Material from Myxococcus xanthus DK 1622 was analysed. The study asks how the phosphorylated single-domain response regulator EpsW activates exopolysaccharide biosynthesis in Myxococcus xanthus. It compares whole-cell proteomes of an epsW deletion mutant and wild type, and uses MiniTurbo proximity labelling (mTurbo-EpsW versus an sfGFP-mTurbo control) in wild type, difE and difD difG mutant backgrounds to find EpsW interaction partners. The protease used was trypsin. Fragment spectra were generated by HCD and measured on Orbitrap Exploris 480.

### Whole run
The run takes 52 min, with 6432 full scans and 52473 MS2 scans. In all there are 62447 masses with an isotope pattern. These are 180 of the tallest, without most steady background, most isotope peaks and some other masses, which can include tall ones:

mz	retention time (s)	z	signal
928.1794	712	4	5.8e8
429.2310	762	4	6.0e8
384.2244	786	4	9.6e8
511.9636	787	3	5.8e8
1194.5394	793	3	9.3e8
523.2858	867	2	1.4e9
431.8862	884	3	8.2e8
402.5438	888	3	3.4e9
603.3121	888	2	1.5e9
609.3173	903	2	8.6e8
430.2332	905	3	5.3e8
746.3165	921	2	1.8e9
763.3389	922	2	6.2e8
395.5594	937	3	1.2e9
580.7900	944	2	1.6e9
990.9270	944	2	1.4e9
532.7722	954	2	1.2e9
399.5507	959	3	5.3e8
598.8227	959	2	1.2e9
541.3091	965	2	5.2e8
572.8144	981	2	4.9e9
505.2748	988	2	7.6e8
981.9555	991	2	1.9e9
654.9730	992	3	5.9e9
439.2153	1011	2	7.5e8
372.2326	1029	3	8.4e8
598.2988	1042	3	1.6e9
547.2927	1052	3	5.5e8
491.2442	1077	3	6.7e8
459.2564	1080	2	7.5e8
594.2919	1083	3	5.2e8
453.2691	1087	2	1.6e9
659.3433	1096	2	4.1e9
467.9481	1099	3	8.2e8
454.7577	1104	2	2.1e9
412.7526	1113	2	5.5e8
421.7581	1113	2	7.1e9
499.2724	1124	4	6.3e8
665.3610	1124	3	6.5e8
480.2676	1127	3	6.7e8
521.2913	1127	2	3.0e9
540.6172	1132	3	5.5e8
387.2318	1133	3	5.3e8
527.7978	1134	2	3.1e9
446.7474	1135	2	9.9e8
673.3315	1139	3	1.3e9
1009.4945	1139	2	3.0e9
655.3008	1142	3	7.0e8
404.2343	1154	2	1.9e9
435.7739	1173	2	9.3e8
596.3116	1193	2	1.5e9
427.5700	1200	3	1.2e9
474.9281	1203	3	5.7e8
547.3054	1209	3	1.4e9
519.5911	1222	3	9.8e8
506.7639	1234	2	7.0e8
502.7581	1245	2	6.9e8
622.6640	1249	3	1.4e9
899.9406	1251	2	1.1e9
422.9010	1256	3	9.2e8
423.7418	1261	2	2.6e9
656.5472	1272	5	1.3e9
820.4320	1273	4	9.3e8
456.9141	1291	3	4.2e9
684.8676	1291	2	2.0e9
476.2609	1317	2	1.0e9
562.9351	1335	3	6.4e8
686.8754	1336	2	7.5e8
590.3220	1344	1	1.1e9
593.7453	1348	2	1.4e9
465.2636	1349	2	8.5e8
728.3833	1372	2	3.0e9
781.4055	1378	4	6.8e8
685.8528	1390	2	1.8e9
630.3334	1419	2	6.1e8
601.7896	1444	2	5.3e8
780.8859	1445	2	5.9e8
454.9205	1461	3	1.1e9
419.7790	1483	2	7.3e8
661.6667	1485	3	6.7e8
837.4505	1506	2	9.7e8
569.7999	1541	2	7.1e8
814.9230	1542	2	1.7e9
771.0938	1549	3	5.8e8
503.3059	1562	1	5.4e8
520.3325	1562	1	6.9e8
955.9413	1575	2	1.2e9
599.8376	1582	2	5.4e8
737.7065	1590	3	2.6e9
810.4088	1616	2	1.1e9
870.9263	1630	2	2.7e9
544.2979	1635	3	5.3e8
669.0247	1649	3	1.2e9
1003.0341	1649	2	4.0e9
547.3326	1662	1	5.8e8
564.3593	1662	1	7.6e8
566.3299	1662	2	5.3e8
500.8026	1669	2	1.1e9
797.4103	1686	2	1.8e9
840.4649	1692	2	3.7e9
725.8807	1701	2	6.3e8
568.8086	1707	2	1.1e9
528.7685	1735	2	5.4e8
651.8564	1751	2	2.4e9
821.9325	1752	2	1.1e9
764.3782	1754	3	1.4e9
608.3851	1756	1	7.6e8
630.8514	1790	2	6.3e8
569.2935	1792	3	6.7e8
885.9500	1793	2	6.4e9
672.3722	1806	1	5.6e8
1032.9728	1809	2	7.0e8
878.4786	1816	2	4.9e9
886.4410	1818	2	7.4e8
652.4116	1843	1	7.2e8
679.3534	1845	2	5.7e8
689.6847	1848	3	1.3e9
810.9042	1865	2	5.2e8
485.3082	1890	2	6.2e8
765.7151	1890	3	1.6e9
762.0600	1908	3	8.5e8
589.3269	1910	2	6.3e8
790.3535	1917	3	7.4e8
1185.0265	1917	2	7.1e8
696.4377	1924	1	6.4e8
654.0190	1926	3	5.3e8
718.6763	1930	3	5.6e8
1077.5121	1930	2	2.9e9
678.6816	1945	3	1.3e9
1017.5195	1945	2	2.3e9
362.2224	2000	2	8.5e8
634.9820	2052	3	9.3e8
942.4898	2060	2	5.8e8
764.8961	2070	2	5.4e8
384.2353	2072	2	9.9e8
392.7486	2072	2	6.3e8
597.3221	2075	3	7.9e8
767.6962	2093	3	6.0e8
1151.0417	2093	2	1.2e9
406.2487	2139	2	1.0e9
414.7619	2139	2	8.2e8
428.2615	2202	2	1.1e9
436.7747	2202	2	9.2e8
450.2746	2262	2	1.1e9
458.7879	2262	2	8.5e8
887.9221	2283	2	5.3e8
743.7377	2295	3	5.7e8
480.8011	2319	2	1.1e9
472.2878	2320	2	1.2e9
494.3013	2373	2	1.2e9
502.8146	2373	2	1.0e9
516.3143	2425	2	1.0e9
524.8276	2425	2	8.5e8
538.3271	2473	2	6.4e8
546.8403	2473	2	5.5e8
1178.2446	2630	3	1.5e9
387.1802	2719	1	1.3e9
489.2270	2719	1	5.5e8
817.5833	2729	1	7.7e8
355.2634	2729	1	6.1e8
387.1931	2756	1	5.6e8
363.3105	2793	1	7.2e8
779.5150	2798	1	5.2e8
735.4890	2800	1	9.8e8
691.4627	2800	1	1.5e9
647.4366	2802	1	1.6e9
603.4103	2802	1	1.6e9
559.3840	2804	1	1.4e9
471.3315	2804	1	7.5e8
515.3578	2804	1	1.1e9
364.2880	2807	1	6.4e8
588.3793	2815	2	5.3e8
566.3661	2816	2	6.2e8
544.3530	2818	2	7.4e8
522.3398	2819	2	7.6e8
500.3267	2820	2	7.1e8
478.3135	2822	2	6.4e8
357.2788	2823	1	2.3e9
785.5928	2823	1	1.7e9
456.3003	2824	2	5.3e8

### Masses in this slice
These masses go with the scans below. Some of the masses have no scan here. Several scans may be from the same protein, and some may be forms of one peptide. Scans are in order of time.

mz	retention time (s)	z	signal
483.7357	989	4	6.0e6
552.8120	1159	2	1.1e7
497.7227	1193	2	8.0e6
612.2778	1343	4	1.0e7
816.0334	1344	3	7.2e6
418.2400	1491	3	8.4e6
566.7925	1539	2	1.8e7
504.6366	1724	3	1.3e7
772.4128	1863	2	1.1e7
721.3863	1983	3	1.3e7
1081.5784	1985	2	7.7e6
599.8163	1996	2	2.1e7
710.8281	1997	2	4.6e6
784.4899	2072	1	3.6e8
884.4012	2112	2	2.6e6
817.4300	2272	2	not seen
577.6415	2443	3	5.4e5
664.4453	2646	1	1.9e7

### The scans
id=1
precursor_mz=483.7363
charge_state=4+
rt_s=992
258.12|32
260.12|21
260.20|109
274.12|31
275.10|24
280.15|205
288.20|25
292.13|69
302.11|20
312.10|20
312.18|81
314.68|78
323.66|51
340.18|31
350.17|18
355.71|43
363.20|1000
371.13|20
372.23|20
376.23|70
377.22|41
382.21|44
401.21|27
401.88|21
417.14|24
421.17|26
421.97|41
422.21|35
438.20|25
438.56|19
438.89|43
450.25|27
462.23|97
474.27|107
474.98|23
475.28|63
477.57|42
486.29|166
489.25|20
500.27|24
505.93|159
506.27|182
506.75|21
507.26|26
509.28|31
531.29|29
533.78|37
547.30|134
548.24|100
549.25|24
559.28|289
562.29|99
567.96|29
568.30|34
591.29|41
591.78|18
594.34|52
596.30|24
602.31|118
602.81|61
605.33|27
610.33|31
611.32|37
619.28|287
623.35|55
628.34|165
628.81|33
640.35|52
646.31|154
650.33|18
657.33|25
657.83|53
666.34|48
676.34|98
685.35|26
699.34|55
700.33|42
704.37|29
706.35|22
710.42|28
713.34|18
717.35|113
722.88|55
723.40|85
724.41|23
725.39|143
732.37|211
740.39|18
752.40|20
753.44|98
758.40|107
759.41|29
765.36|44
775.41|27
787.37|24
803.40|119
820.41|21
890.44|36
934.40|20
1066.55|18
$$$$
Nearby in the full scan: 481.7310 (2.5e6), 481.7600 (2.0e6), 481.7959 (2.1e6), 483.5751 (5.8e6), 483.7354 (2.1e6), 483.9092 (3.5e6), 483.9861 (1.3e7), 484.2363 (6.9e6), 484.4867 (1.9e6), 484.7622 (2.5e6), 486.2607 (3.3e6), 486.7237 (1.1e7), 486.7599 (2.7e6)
First choice: DDWALQHAEDKHPELK
Confidence: confident, 99%
Protein: Peptide chain release factor 3 (prfC, Q1CZP6)
Ions assigned: y2 (260.20), y4 (486.29), y5 (623.35), y5++ (312.18), y6++ (376.23), y9 (1066.55), y9++ (533.78), y10++ (602.31), y10+++ (401.88), y11++ (666.34), y12++ (722.88), y13++ (758.40), y13+++ (505.93), y14+++ (567.96), b3 (417.14), y8-H2O++ (489.25), y11-H2O++ (657.33), y11-NH3++ (657.83), y13+++ M+1 (506.27), y14+++ M+1 (568.30)
Probable co-eluting peptide: RFEDALASPSEAR (3+, m/z 483.58): y4 (462.23), y5 (559.28), b5 (619.28), y6 (646.31), y7 (717.35), b6 (732.37), b7 (803.40), b8 (890.44)

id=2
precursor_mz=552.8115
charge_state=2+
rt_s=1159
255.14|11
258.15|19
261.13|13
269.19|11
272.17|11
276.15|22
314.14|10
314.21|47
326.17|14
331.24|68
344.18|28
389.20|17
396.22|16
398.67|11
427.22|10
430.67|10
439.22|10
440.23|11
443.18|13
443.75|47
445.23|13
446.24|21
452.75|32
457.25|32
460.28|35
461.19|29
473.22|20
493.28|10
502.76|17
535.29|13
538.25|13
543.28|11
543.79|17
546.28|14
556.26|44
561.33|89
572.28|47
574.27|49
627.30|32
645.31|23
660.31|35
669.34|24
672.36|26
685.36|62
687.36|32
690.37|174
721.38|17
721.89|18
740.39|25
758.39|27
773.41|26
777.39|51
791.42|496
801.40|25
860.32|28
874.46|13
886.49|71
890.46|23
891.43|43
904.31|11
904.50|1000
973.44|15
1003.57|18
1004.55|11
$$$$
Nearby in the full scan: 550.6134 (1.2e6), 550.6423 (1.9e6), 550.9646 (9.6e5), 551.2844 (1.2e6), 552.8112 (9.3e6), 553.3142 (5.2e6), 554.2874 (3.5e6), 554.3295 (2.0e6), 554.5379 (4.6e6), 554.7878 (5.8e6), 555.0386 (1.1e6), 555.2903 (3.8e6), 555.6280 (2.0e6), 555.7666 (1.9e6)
First choice: TVLTETELAK
Confidence: confident, 99%
Protein: Peptide chain release factor 3 (prfC, Q1CZP6)
Ions assigned: y3 (331.24), y4 (460.28), y5 (561.33), y6 (690.37), y7 (791.42), y7++ (396.22), y8 (904.50), y8++ (452.75), y9 (1003.57), b3 (314.21), y6-H2O (672.36), y7-H2O (773.41), y8-H2O (886.49), y8-H2O++ (443.75), y9-H2O++ (493.28), LTE-H2O internal (326.17), LTE internal (344.18), LTET internal (445.23), TETE internal (461.19), ETEL internal (473.22)

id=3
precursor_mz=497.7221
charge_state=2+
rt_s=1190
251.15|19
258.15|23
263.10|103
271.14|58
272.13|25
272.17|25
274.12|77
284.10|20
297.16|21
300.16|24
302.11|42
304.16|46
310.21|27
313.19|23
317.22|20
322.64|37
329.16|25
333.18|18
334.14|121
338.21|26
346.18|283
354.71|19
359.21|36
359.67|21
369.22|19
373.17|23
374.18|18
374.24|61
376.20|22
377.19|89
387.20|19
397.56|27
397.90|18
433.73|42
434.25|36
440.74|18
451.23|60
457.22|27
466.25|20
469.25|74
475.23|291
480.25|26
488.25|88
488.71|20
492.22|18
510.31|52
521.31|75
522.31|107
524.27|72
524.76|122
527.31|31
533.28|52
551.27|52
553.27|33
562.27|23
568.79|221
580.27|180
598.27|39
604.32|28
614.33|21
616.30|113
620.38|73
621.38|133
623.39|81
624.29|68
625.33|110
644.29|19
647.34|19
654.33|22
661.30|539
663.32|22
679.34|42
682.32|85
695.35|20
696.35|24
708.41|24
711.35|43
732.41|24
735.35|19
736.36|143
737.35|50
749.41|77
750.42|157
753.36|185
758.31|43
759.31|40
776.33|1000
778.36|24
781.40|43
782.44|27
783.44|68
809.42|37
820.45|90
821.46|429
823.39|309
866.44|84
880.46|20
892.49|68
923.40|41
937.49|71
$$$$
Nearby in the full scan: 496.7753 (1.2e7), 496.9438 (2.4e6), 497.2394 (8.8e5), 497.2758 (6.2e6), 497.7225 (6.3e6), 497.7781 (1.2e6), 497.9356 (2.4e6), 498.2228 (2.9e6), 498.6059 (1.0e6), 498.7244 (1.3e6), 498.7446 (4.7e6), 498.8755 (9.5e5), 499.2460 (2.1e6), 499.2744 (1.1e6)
First choice: AFDWEGNR
Confidence: confident, 99%
Protein: Peptide chain release factor 3 (prfC, Q1CZP6)
Ions assigned: y3 (346.18), y4 (475.23), y5 (661.30), y6 (776.33), y7 (923.40), b3 (334.14), y2-NH3 (272.13), y3-NH3 (329.16), y4-H2O (457.22), y5-NH3++ (322.64), y6-NH3 (759.31), p-H2O++ (488.71)
Probable co-eluting peptide: TAAEVFGVAK (2+, m/z 496.78): y3 (317.22), b4 (373.17), y4 (374.24), y5 (521.31), y6 (620.38), y8 (820.45)

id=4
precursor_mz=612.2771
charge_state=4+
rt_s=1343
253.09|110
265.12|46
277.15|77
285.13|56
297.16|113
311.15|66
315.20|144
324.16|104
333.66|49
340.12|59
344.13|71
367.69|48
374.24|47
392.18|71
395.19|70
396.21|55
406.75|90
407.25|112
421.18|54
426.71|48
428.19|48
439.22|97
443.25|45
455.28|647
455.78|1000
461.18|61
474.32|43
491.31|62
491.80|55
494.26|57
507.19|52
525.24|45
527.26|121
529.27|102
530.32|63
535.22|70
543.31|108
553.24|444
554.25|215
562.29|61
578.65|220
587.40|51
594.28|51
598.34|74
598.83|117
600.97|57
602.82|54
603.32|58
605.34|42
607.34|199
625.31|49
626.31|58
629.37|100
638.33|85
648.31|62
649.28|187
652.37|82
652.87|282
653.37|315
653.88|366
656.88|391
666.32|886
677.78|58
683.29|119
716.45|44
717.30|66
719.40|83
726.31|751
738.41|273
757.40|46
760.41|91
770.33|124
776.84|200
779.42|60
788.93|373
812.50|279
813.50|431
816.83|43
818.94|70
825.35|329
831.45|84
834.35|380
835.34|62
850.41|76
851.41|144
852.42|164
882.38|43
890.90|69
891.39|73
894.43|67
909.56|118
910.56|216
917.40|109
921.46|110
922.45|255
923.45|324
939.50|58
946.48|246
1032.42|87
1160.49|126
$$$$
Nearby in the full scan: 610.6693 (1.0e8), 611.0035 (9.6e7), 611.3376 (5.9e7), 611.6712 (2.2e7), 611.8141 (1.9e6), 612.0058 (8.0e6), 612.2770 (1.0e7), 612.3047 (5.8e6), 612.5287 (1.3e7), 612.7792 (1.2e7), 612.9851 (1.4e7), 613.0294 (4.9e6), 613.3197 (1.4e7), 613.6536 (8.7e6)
First choice: DHSVNLLDTPGHQDFSEDTYR
Confidence: confident, 99%
Protein: Peptide chain release factor 3 (prfC, Q1CZP6)
Ions assigned: y3 (439.22), y4 (554.25), y5 (683.29), y6 (770.33), y7 (917.40), y8 (1032.42), y9 (1160.49), y10++ (649.28), y11++ (677.78), y12++ (726.31), y13++ (776.84), y14++ (834.35), y15++ (890.90), b2 (253.09), b3 (340.12), b5 (553.24), b6 (666.32), b6++ (333.66), b7 (779.42), b8 (894.43), y12-H2O++ (717.30), y14-H2O++ (825.35), y15-NH3++ (882.38), b4-H2O (421.18), b5-H2O (535.22), b6-H2O (648.31), a5 (525.24), a6 (638.33)
Probable co-eluting peptide: YLDAMVQVQR (2+, m/z 611.82): b2 (277.15), b3 (392.18), y5 (629.37), y7 (831.45), y8 (946.48)

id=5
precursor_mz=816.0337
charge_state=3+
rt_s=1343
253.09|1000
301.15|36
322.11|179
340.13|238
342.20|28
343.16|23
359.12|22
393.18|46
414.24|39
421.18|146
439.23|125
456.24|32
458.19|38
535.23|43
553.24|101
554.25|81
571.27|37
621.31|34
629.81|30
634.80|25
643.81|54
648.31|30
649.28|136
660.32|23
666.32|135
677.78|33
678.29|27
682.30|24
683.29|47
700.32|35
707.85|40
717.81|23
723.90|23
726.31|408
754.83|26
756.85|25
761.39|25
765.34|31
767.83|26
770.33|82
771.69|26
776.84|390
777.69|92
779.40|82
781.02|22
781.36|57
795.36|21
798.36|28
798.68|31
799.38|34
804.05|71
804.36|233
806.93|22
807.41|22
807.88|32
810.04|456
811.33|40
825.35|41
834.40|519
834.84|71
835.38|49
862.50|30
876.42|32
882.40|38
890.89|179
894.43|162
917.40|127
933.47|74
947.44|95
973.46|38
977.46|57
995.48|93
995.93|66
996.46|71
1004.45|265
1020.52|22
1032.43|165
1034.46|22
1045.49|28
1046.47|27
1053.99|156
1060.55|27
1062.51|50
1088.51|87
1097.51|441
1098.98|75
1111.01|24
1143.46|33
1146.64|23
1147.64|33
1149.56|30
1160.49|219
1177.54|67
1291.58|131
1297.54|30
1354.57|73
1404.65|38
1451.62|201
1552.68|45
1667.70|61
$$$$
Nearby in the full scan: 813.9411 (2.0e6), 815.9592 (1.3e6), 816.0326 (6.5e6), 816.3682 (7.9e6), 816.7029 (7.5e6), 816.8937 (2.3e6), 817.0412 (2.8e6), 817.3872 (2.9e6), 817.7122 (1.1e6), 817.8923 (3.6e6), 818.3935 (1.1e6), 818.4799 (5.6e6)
Same neutral mass as scan 4, at another charge and at about the same time. Recurring here: scan 4's y7, y8, y9, y10++, y11++, y12++, y13++ and y15++.
First choice: DHSVNLLDTPGHQDFSEDTYR
Confidence: confident, 99%
Protein: Peptide chain release factor 3 (prfC, Q1CZP6)
Ions assigned: y3 (439.23), y4 (554.25), y6 (770.33), y7 (917.40), y8 (1032.43), y9 (1160.49), y10 (1297.54), y10++ (649.28), y11 (1354.57), y11++ (677.78), y12 (1451.62), y12++ (726.31), y13 (1552.68), y13++ (776.84), y14 (1667.70), y15++ (890.89), y16++ (947.44), y18++ (1053.99), y19++ (1097.51), y20+++ (777.69), b2 (253.09), b3 (340.13), b5 (553.24), b6 (666.32), b7 (779.40), b8 (894.43), b9 (995.48), b11 (1149.56), b12++ (643.81), b13++ (707.85), b14++ (765.34), b16++ (882.40), y9-NH3 (1143.46), y13-H2O++ (767.83), y14-H2O++ (825.35), y18-NH3++ (1045.49), y19-H2O++ (1088.51), b3-H2O (322.11), b4-H2O (421.18), b5-H2O (535.23), b6-H2O (648.31), b7-H2O (761.39), b8-H2O (876.42), b9-H2O (977.46), b12-H2O++ (634.80), b18-NH3++ (995.93), p-H2O+++ (810.04), SVN internal (301.15), LLD internal (342.20), SVNL internal (414.24)

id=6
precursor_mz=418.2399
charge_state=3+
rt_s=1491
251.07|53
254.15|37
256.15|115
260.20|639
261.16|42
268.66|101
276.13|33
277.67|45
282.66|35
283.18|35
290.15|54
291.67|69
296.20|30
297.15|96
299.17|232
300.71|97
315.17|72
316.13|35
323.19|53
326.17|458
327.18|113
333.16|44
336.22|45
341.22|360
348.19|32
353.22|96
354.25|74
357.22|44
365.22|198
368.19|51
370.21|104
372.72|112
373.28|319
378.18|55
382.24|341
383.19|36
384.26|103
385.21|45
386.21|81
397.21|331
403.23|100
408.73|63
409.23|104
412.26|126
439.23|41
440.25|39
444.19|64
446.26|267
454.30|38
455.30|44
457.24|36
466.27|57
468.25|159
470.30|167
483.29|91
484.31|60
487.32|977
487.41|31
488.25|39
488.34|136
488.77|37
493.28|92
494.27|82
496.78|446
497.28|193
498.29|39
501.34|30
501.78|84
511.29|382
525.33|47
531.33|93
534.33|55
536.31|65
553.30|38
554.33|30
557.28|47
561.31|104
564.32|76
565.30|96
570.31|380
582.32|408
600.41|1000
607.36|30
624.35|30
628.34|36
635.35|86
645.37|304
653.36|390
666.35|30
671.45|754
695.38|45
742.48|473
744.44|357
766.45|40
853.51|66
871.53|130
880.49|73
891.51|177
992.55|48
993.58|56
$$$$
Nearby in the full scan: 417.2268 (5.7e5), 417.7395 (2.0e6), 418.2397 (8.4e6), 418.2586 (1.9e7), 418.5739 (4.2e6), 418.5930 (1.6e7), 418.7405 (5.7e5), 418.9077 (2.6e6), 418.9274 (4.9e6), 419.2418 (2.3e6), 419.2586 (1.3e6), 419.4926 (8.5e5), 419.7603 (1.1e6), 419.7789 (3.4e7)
First choice: IFTFVNKLDR
Confidence: confident, 99%
Protein: Peptide chain release factor 3 (prfC, Q1CZP6)
Ions assigned: y2 (290.15), y3 (403.23), y4 (531.33), y5 (645.37), y5++ (323.19), y6 (744.44), y6++ (372.72), y7 (891.51), y7++ (446.26), y8 (992.55), y8++ (496.78), y9++ (570.31), b2 (261.16), y3-NH3 (386.21), y5-NH3 (628.34), y9-H2O++ (561.31)

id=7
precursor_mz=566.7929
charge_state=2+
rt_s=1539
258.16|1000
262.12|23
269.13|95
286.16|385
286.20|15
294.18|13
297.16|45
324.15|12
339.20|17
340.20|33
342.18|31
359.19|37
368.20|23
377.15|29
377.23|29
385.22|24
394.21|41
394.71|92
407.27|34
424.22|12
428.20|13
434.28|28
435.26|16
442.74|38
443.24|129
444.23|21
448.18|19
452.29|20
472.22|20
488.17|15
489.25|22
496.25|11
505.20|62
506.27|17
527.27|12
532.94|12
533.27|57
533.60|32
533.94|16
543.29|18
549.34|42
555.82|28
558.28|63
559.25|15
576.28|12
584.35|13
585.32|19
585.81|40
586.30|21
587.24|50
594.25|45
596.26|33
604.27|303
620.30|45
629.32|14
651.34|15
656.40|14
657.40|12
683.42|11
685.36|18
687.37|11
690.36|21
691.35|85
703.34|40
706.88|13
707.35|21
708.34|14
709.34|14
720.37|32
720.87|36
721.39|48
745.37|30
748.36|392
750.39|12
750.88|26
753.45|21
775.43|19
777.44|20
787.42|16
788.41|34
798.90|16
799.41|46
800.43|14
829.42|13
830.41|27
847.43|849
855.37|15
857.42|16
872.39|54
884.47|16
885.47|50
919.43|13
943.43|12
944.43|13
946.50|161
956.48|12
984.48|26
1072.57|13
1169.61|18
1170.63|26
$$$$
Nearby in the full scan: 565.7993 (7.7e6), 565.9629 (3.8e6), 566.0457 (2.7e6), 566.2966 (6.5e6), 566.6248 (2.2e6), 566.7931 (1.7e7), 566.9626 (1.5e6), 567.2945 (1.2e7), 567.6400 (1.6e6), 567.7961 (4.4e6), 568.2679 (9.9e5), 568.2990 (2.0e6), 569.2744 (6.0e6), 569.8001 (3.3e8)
First choice: WVVGANFDPK
Confidence: confident, 99%
Protein: Peptide chain release factor 3 (prfC, Q1CZP6)
Ions assigned: y3 (359.19), y5 (620.30), y6 (691.35), y7 (748.36), y8 (847.43), y8++ (424.22), y9 (946.50), b2 (286.16), b3 (385.22), y8-H2O (829.42), y8-NH3 (830.41), b8-NH3 (872.39), a2 (258.16), p-NH3++ (558.28), NF internal (262.12), VGAN internal (342.18), NFD internal (377.15), ANFD internal (448.18)

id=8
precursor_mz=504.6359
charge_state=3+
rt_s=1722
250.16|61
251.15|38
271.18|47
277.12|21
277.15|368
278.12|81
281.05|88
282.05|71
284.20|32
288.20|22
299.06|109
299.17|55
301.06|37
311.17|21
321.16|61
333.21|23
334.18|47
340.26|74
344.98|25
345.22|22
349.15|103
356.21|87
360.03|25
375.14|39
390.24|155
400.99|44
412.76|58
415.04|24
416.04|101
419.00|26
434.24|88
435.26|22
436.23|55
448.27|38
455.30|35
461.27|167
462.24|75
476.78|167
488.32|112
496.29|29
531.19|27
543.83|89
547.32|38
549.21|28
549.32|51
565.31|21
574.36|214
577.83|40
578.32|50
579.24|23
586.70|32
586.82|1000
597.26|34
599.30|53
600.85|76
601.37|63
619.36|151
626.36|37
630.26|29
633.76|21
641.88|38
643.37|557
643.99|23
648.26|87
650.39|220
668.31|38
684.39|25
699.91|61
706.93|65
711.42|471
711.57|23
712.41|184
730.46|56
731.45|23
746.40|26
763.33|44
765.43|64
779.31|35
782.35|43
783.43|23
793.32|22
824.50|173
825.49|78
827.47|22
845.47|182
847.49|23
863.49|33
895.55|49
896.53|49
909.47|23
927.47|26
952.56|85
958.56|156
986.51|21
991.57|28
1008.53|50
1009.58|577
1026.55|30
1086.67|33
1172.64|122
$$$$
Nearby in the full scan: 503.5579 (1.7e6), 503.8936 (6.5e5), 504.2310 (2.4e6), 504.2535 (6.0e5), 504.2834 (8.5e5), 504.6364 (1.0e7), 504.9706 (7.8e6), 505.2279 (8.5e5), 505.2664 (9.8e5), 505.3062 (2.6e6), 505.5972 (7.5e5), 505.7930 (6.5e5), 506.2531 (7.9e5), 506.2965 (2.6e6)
First choice: LLLYGGAIHLAGSVK
Confidence: confident, 99%
Protein: Peptide chain release factor 3 (prfC, Q1CZP6)
Ions assigned: y3 (333.21), y4 (390.24), y5 (461.27), y6 (574.36), y7 (711.42), y7++ (356.21), y8 (824.50), y8++ (412.76), y9++ (448.27), y10 (952.56), y10++ (476.78), y11 (1009.58), y12 (1172.64), y12++ (586.82), y13++ (643.37), y14++ (699.91), b3 (340.26), y11-H2O (991.57), y11-H2O++ (496.29), y12-H2O++ (577.83), IH internal (251.15), LY internal (277.15), YGG internal (278.12), GGAI internal (299.17), LYG internal (334.18), YGGA internal (349.15), y12-H2O++ M+1 (578.32)

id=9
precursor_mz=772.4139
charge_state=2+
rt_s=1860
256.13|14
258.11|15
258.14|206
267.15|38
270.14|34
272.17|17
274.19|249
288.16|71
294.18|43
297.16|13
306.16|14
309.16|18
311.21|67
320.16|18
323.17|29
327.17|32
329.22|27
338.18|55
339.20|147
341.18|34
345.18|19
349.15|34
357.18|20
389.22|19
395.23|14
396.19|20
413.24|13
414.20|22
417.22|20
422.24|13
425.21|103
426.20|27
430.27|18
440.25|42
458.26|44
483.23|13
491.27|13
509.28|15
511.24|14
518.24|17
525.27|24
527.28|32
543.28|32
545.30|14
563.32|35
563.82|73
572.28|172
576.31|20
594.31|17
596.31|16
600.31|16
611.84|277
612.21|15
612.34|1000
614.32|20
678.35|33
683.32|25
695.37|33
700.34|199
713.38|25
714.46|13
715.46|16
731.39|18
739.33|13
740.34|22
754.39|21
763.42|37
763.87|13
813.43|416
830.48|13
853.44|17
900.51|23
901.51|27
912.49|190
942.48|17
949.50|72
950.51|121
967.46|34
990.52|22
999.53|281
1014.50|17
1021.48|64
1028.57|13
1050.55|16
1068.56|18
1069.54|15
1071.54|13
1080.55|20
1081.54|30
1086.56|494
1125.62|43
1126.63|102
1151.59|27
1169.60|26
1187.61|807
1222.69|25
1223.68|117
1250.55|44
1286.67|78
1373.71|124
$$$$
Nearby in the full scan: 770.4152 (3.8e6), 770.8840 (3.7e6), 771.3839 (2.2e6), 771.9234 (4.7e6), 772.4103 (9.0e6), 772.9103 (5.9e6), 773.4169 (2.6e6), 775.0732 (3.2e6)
First choice: GISVTSSVLQFSYR
Confidence: probable, 90%
Protein: Peptide chain release factor 3 (prfC, Q1CZP6)
Ions assigned: y2 (338.18), y3 (425.21), y4 (572.28), y5 (700.34), y6 (813.43), y7 (912.49), y8 (999.53), y9 (1086.56), y10 (1187.61), y11 (1286.67), y12 (1373.71), b3 (258.14), b5 (458.26), b8 (731.39), y8-H2O++ (491.27), y9-H2O (1068.56), y9-NH3 (1069.54), y10-H2O (1169.60), y12-H2O++ (678.35), b4-H2O (339.20), b5-H2O (440.25), b6-H2O (527.28), b7-H2O (614.32), b8-H2O (713.38), a5 (430.27), SVT-H2O internal (270.14), SVT internal (288.16)
Probable co-eluting peptide: YGVPPQADLVLDVR (2+, m/z 771.42): y2 (274.19), b3 (320.16), y3 (389.22), b4 (417.22), y6 (714.46), y8 (900.51), y9 (1028.57), y10 (1125.62)

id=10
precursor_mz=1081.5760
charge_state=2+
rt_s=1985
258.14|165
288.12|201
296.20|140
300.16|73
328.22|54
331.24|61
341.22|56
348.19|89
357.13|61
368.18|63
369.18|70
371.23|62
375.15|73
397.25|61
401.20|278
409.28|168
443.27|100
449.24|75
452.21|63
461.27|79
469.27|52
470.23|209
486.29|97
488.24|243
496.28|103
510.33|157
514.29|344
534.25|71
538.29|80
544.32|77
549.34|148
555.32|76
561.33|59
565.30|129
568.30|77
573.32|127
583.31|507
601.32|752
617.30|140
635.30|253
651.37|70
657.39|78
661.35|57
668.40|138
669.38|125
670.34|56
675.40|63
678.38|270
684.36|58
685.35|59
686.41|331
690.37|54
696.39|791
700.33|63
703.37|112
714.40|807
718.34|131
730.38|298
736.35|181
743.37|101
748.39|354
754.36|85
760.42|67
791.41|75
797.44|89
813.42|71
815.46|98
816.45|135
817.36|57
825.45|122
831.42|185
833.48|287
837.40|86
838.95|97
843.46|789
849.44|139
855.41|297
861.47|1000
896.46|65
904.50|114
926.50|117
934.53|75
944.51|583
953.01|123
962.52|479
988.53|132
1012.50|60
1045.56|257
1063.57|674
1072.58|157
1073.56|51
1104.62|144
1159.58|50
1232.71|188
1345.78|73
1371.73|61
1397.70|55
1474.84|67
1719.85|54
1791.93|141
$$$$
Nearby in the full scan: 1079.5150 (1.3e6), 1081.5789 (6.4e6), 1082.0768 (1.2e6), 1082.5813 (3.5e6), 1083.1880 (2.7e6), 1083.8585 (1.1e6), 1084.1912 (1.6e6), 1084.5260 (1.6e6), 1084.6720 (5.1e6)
Compared with scan 2, this peptide measures about 1057.53 Da heavier. The peaks in common include that scan's y3, y5, y6, y7 and y8. Moved by the same mass: scan 2's b3 to 1371.73 (b13 here).
First choice: SVAIDSDEIKTVLTETELAK
Confidence: probable, 90%
Protein: Peptide chain release factor 3 (prfC, Q1CZP6)
Ions assigned: y3 (331.24), y5 (561.33), y6 (690.37), y7 (791.41), y8 (904.50), y10 (1104.62), y11 (1232.71), y12 (1345.78), y13 (1474.84), y15++ (838.95), y16 (1791.93), y16++ (896.46), y17++ (953.01), y18++ (988.53), b3 (258.14), b4 (371.23), b8 (817.36), b11 (1159.58), b13 (1371.73), y17-NH3++ (944.51), p-H2O++ (1072.58)

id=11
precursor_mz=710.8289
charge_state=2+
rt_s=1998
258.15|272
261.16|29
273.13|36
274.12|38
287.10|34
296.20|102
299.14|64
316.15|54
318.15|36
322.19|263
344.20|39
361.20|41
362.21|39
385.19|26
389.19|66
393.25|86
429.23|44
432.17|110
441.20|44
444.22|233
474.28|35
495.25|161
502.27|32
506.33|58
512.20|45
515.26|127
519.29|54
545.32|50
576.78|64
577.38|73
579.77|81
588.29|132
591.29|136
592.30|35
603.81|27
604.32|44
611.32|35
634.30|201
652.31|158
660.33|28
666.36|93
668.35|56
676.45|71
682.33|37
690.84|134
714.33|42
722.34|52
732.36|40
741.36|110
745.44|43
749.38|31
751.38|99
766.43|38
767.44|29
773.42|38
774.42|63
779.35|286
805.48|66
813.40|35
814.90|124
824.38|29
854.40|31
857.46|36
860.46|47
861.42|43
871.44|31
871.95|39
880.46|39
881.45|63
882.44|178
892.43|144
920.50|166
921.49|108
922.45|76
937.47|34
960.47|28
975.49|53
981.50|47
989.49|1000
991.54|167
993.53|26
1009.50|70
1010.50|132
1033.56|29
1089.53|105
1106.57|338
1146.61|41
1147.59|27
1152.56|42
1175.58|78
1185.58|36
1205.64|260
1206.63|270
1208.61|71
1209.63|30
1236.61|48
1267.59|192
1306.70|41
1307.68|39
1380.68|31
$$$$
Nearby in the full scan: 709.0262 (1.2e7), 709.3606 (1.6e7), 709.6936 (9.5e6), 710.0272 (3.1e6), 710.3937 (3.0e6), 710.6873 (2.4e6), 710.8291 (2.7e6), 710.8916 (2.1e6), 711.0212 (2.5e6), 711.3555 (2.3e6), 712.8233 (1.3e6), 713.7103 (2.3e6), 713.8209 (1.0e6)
First choice: MNWPIGMGPDFR
Confidence: confident, 99%
Protein: Peptide chain release factor 3 (prfC, Q1CZP6)
Ions assigned: y2 (322.19), y5 (591.29), y6 (722.34), y7 (779.35), y8 (892.43), y9 (989.49), y9++ (495.25), y10++ (588.29), b3 (432.17), y10-NH3++ (579.77), b4-NH3 (512.20)

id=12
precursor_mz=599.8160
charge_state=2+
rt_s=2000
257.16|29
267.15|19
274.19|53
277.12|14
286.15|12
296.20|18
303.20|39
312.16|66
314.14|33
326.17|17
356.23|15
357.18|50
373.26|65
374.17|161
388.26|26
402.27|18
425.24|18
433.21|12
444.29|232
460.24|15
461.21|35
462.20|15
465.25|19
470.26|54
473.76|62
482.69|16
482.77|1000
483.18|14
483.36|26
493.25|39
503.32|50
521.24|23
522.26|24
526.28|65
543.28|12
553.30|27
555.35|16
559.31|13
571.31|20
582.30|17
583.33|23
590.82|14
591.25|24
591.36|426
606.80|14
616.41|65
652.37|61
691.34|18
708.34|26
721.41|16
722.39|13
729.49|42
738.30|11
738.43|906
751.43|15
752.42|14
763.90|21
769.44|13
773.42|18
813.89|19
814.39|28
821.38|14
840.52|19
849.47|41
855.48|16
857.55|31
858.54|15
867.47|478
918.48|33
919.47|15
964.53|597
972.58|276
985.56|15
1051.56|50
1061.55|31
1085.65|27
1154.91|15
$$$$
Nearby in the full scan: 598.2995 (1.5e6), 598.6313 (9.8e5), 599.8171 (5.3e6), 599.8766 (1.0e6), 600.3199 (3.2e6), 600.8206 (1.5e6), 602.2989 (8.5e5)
First choice: FSPEFFAVVR
Confidence: confident, 99%
Protein: Peptide chain release factor 3 (prfC, Q1CZP6)
Ions assigned: y2 (274.19), y3 (373.26), y4 (444.29), y5 (591.36), y6 (738.43), y7 (867.47), y8 (964.53), y8++ (482.77), y9 (1051.56), y9++ (526.28), b4 (461.21), y2-NH3 (257.16), y3-NH3 (356.23), y7-H2O (849.47), y7-H2O++ (425.24), y8-H2O++ (473.76), a4 (433.21), EF internal (277.12), SPE internal (314.14), PEF internal (374.17), FFAV internal (465.25), PEFFAV internal (691.34)
Probable co-eluting peptide: LIDQLLTVVKG (2+, m/z 599.87): y3 (303.20), y4 (402.27), b4 (470.26), y5 (503.32), y6 (616.41), y7 (729.49), y8 (857.55), y9 (972.58)

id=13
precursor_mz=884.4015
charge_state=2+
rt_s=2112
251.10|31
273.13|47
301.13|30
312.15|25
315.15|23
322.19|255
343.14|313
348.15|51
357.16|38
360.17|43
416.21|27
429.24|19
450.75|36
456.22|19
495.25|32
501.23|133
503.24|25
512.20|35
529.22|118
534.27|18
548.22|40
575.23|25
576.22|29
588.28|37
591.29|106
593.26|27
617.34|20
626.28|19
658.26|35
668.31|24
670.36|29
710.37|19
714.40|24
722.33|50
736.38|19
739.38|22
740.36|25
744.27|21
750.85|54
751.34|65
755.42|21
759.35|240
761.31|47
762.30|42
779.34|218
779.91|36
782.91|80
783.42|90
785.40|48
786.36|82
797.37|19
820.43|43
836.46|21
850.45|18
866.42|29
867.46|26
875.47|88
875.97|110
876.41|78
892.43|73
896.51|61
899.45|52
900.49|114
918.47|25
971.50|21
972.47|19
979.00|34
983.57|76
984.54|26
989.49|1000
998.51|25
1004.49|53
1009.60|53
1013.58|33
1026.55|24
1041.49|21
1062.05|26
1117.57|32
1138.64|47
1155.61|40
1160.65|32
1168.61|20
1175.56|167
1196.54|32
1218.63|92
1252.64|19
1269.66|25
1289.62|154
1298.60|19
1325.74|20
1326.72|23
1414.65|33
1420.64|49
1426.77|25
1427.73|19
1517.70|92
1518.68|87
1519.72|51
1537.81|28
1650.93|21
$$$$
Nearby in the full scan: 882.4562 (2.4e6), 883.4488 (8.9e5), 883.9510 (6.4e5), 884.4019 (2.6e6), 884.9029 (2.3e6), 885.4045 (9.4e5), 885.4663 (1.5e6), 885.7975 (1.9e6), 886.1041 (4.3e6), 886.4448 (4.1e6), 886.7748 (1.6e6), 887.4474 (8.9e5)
Relative to scan 11, the neutral mass is about 347.15 Da heavier. Recurring here: that scan's y2, y5, y6, y7, y8, y9, y9++ and y10++.
First choice: SYPMNWPIGMGPDFR
Confidence: confident, 99%
Protein: Peptide chain release factor 3 (prfC, Q1CZP6)
Ions assigned: y2 (322.19), y4 (534.27), y5 (591.29), y6 (722.33), y7 (779.34), y8 (892.43), y9 (989.49), y9++ (495.25), y10 (1175.56), y10++ (588.28), y11 (1289.62), y12 (1420.64), y13 (1517.70), y13++ (759.35), b2 (251.10), b3 (348.15), y9-NH3 (972.47), y13-NH3++ (750.85), b5-H2O (575.23), b5-NH3 (576.22), b6-H2O (761.31), b6-NH3 (762.30), NW-CO internal (273.13), NW internal (301.13), PMN internal (343.14), PIGMG internal (456.22), PMNW internal (529.22), PMNWP internal (626.28)

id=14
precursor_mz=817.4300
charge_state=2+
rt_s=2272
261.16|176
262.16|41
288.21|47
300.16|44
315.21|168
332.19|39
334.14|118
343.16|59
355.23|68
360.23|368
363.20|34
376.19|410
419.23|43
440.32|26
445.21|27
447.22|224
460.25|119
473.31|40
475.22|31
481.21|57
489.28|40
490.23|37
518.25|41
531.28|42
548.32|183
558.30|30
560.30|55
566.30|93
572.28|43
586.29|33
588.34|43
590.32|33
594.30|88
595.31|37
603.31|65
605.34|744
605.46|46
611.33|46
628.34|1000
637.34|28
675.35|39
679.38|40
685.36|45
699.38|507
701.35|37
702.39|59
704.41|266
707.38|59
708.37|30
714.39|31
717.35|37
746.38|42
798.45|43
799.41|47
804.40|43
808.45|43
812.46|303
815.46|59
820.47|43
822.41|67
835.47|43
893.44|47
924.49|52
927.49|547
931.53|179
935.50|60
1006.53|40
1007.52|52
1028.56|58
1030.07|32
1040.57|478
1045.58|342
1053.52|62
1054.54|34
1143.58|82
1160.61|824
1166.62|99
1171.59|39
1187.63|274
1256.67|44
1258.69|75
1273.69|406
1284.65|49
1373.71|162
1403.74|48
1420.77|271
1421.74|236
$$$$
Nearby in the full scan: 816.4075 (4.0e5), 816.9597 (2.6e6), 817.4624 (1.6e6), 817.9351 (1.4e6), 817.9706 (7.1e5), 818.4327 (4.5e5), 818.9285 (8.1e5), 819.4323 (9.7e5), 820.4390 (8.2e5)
First choice: FLDAFLDLAPAPTSR
Confidence: confident, 99%
Protein: Peptide chain release factor 3 (prfC, Q1CZP6)
Ions assigned: y3 (363.20), y4 (460.25), y5 (531.28), y6 (628.34), y7 (699.38), y8 (812.46), y9 (927.49), y10 (1040.57), y11 (1187.63), y12 (1258.69), y13 (1373.71), b2 (261.16), b3 (376.19), b4 (447.22), b5 (594.30), b6 (707.38), b7 (822.41), b8 (935.50), b9 (1006.53), b7-H2O (804.40), a4 (419.23), a5 (566.30), a6 (679.38), LDA internal (300.16), AFL internal (332.19), DAF internal (334.14)

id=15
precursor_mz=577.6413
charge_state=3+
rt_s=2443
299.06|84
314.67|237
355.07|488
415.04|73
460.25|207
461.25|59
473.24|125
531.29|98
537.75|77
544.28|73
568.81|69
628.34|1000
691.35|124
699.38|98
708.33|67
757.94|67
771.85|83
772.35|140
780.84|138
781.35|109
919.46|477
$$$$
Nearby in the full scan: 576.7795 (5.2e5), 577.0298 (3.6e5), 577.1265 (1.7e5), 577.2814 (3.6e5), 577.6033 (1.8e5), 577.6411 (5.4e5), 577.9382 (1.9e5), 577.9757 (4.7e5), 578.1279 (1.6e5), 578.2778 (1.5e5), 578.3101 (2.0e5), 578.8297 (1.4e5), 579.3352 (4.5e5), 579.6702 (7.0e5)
Compared with scan 14, this peptide measures about 97.06 Da heavier. The peaks in common include scan 14's y4, y5, y6 and y7. Shifted by that mass: scan 14's b3 to 473.24 (b4 here), b4 to 544.28 (b5 here), b5 to 691.35 (b6 here), b7 to 919.46 (b8 here).
First choice: PFLDAFLDLAPAPTSR
Confidence: confident, 99%
Protein: Peptide chain release factor 3 (prfC, Q1CZP6)
Ions assigned: y4 (460.25), y5 (531.29), y6 (628.34), y6++ (314.67), y7 (699.38), b4 (473.24), b5 (544.28), b6 (691.35), b8 (919.46)

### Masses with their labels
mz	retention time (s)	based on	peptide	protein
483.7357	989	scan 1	DDWALQHAEDKHPELK	prfC
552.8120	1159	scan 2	TVLTETELAK	prfC
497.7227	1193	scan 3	AFDWEGNR	prfC
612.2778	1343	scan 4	DHSVNLLDTPGHQDFSEDTYR	prfC
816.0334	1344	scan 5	DHSVNLLDTPGHQDFSEDTYR	prfC
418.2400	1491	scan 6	IFTFVNKLDR	prfC
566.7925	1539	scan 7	WVVGANFDPK	prfC
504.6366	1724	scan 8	LLLYGGAIHLAGSVK	prfC
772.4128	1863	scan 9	GISVTSSVLQFSYR	prfC
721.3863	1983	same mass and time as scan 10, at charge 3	SVAIDSDEIKTVLTETELAK	prfC
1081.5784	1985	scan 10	SVAIDSDEIKTVLTETELAK	prfC
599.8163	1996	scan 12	FSPEFFAVVR	prfC
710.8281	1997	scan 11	MNWPIGMGPDFR	prfC
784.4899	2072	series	likely an ethoxylated polymer, in a series with steps of C2H4O	-
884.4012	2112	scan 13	SYPMNWPIGMGPDFR	prfC
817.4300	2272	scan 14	FLDAFLDLAPAPTSR	prfC
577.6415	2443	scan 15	PFLDAFLDLAPAPTSR	prfC
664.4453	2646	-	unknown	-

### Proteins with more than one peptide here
- Scans 1, 2, 3, 4, 5, 6, 7, 8, 9, 10, 11, 12, 13, 14 and 15: 14 peptides of Peptide chain release factor 3 (prfC, Q1CZP6). These scans cover residues 32-46, 66-100, 136-145, 165-179, 207-226, 267-282, 393-402, 475-492 and 508-523 of its 541 residues.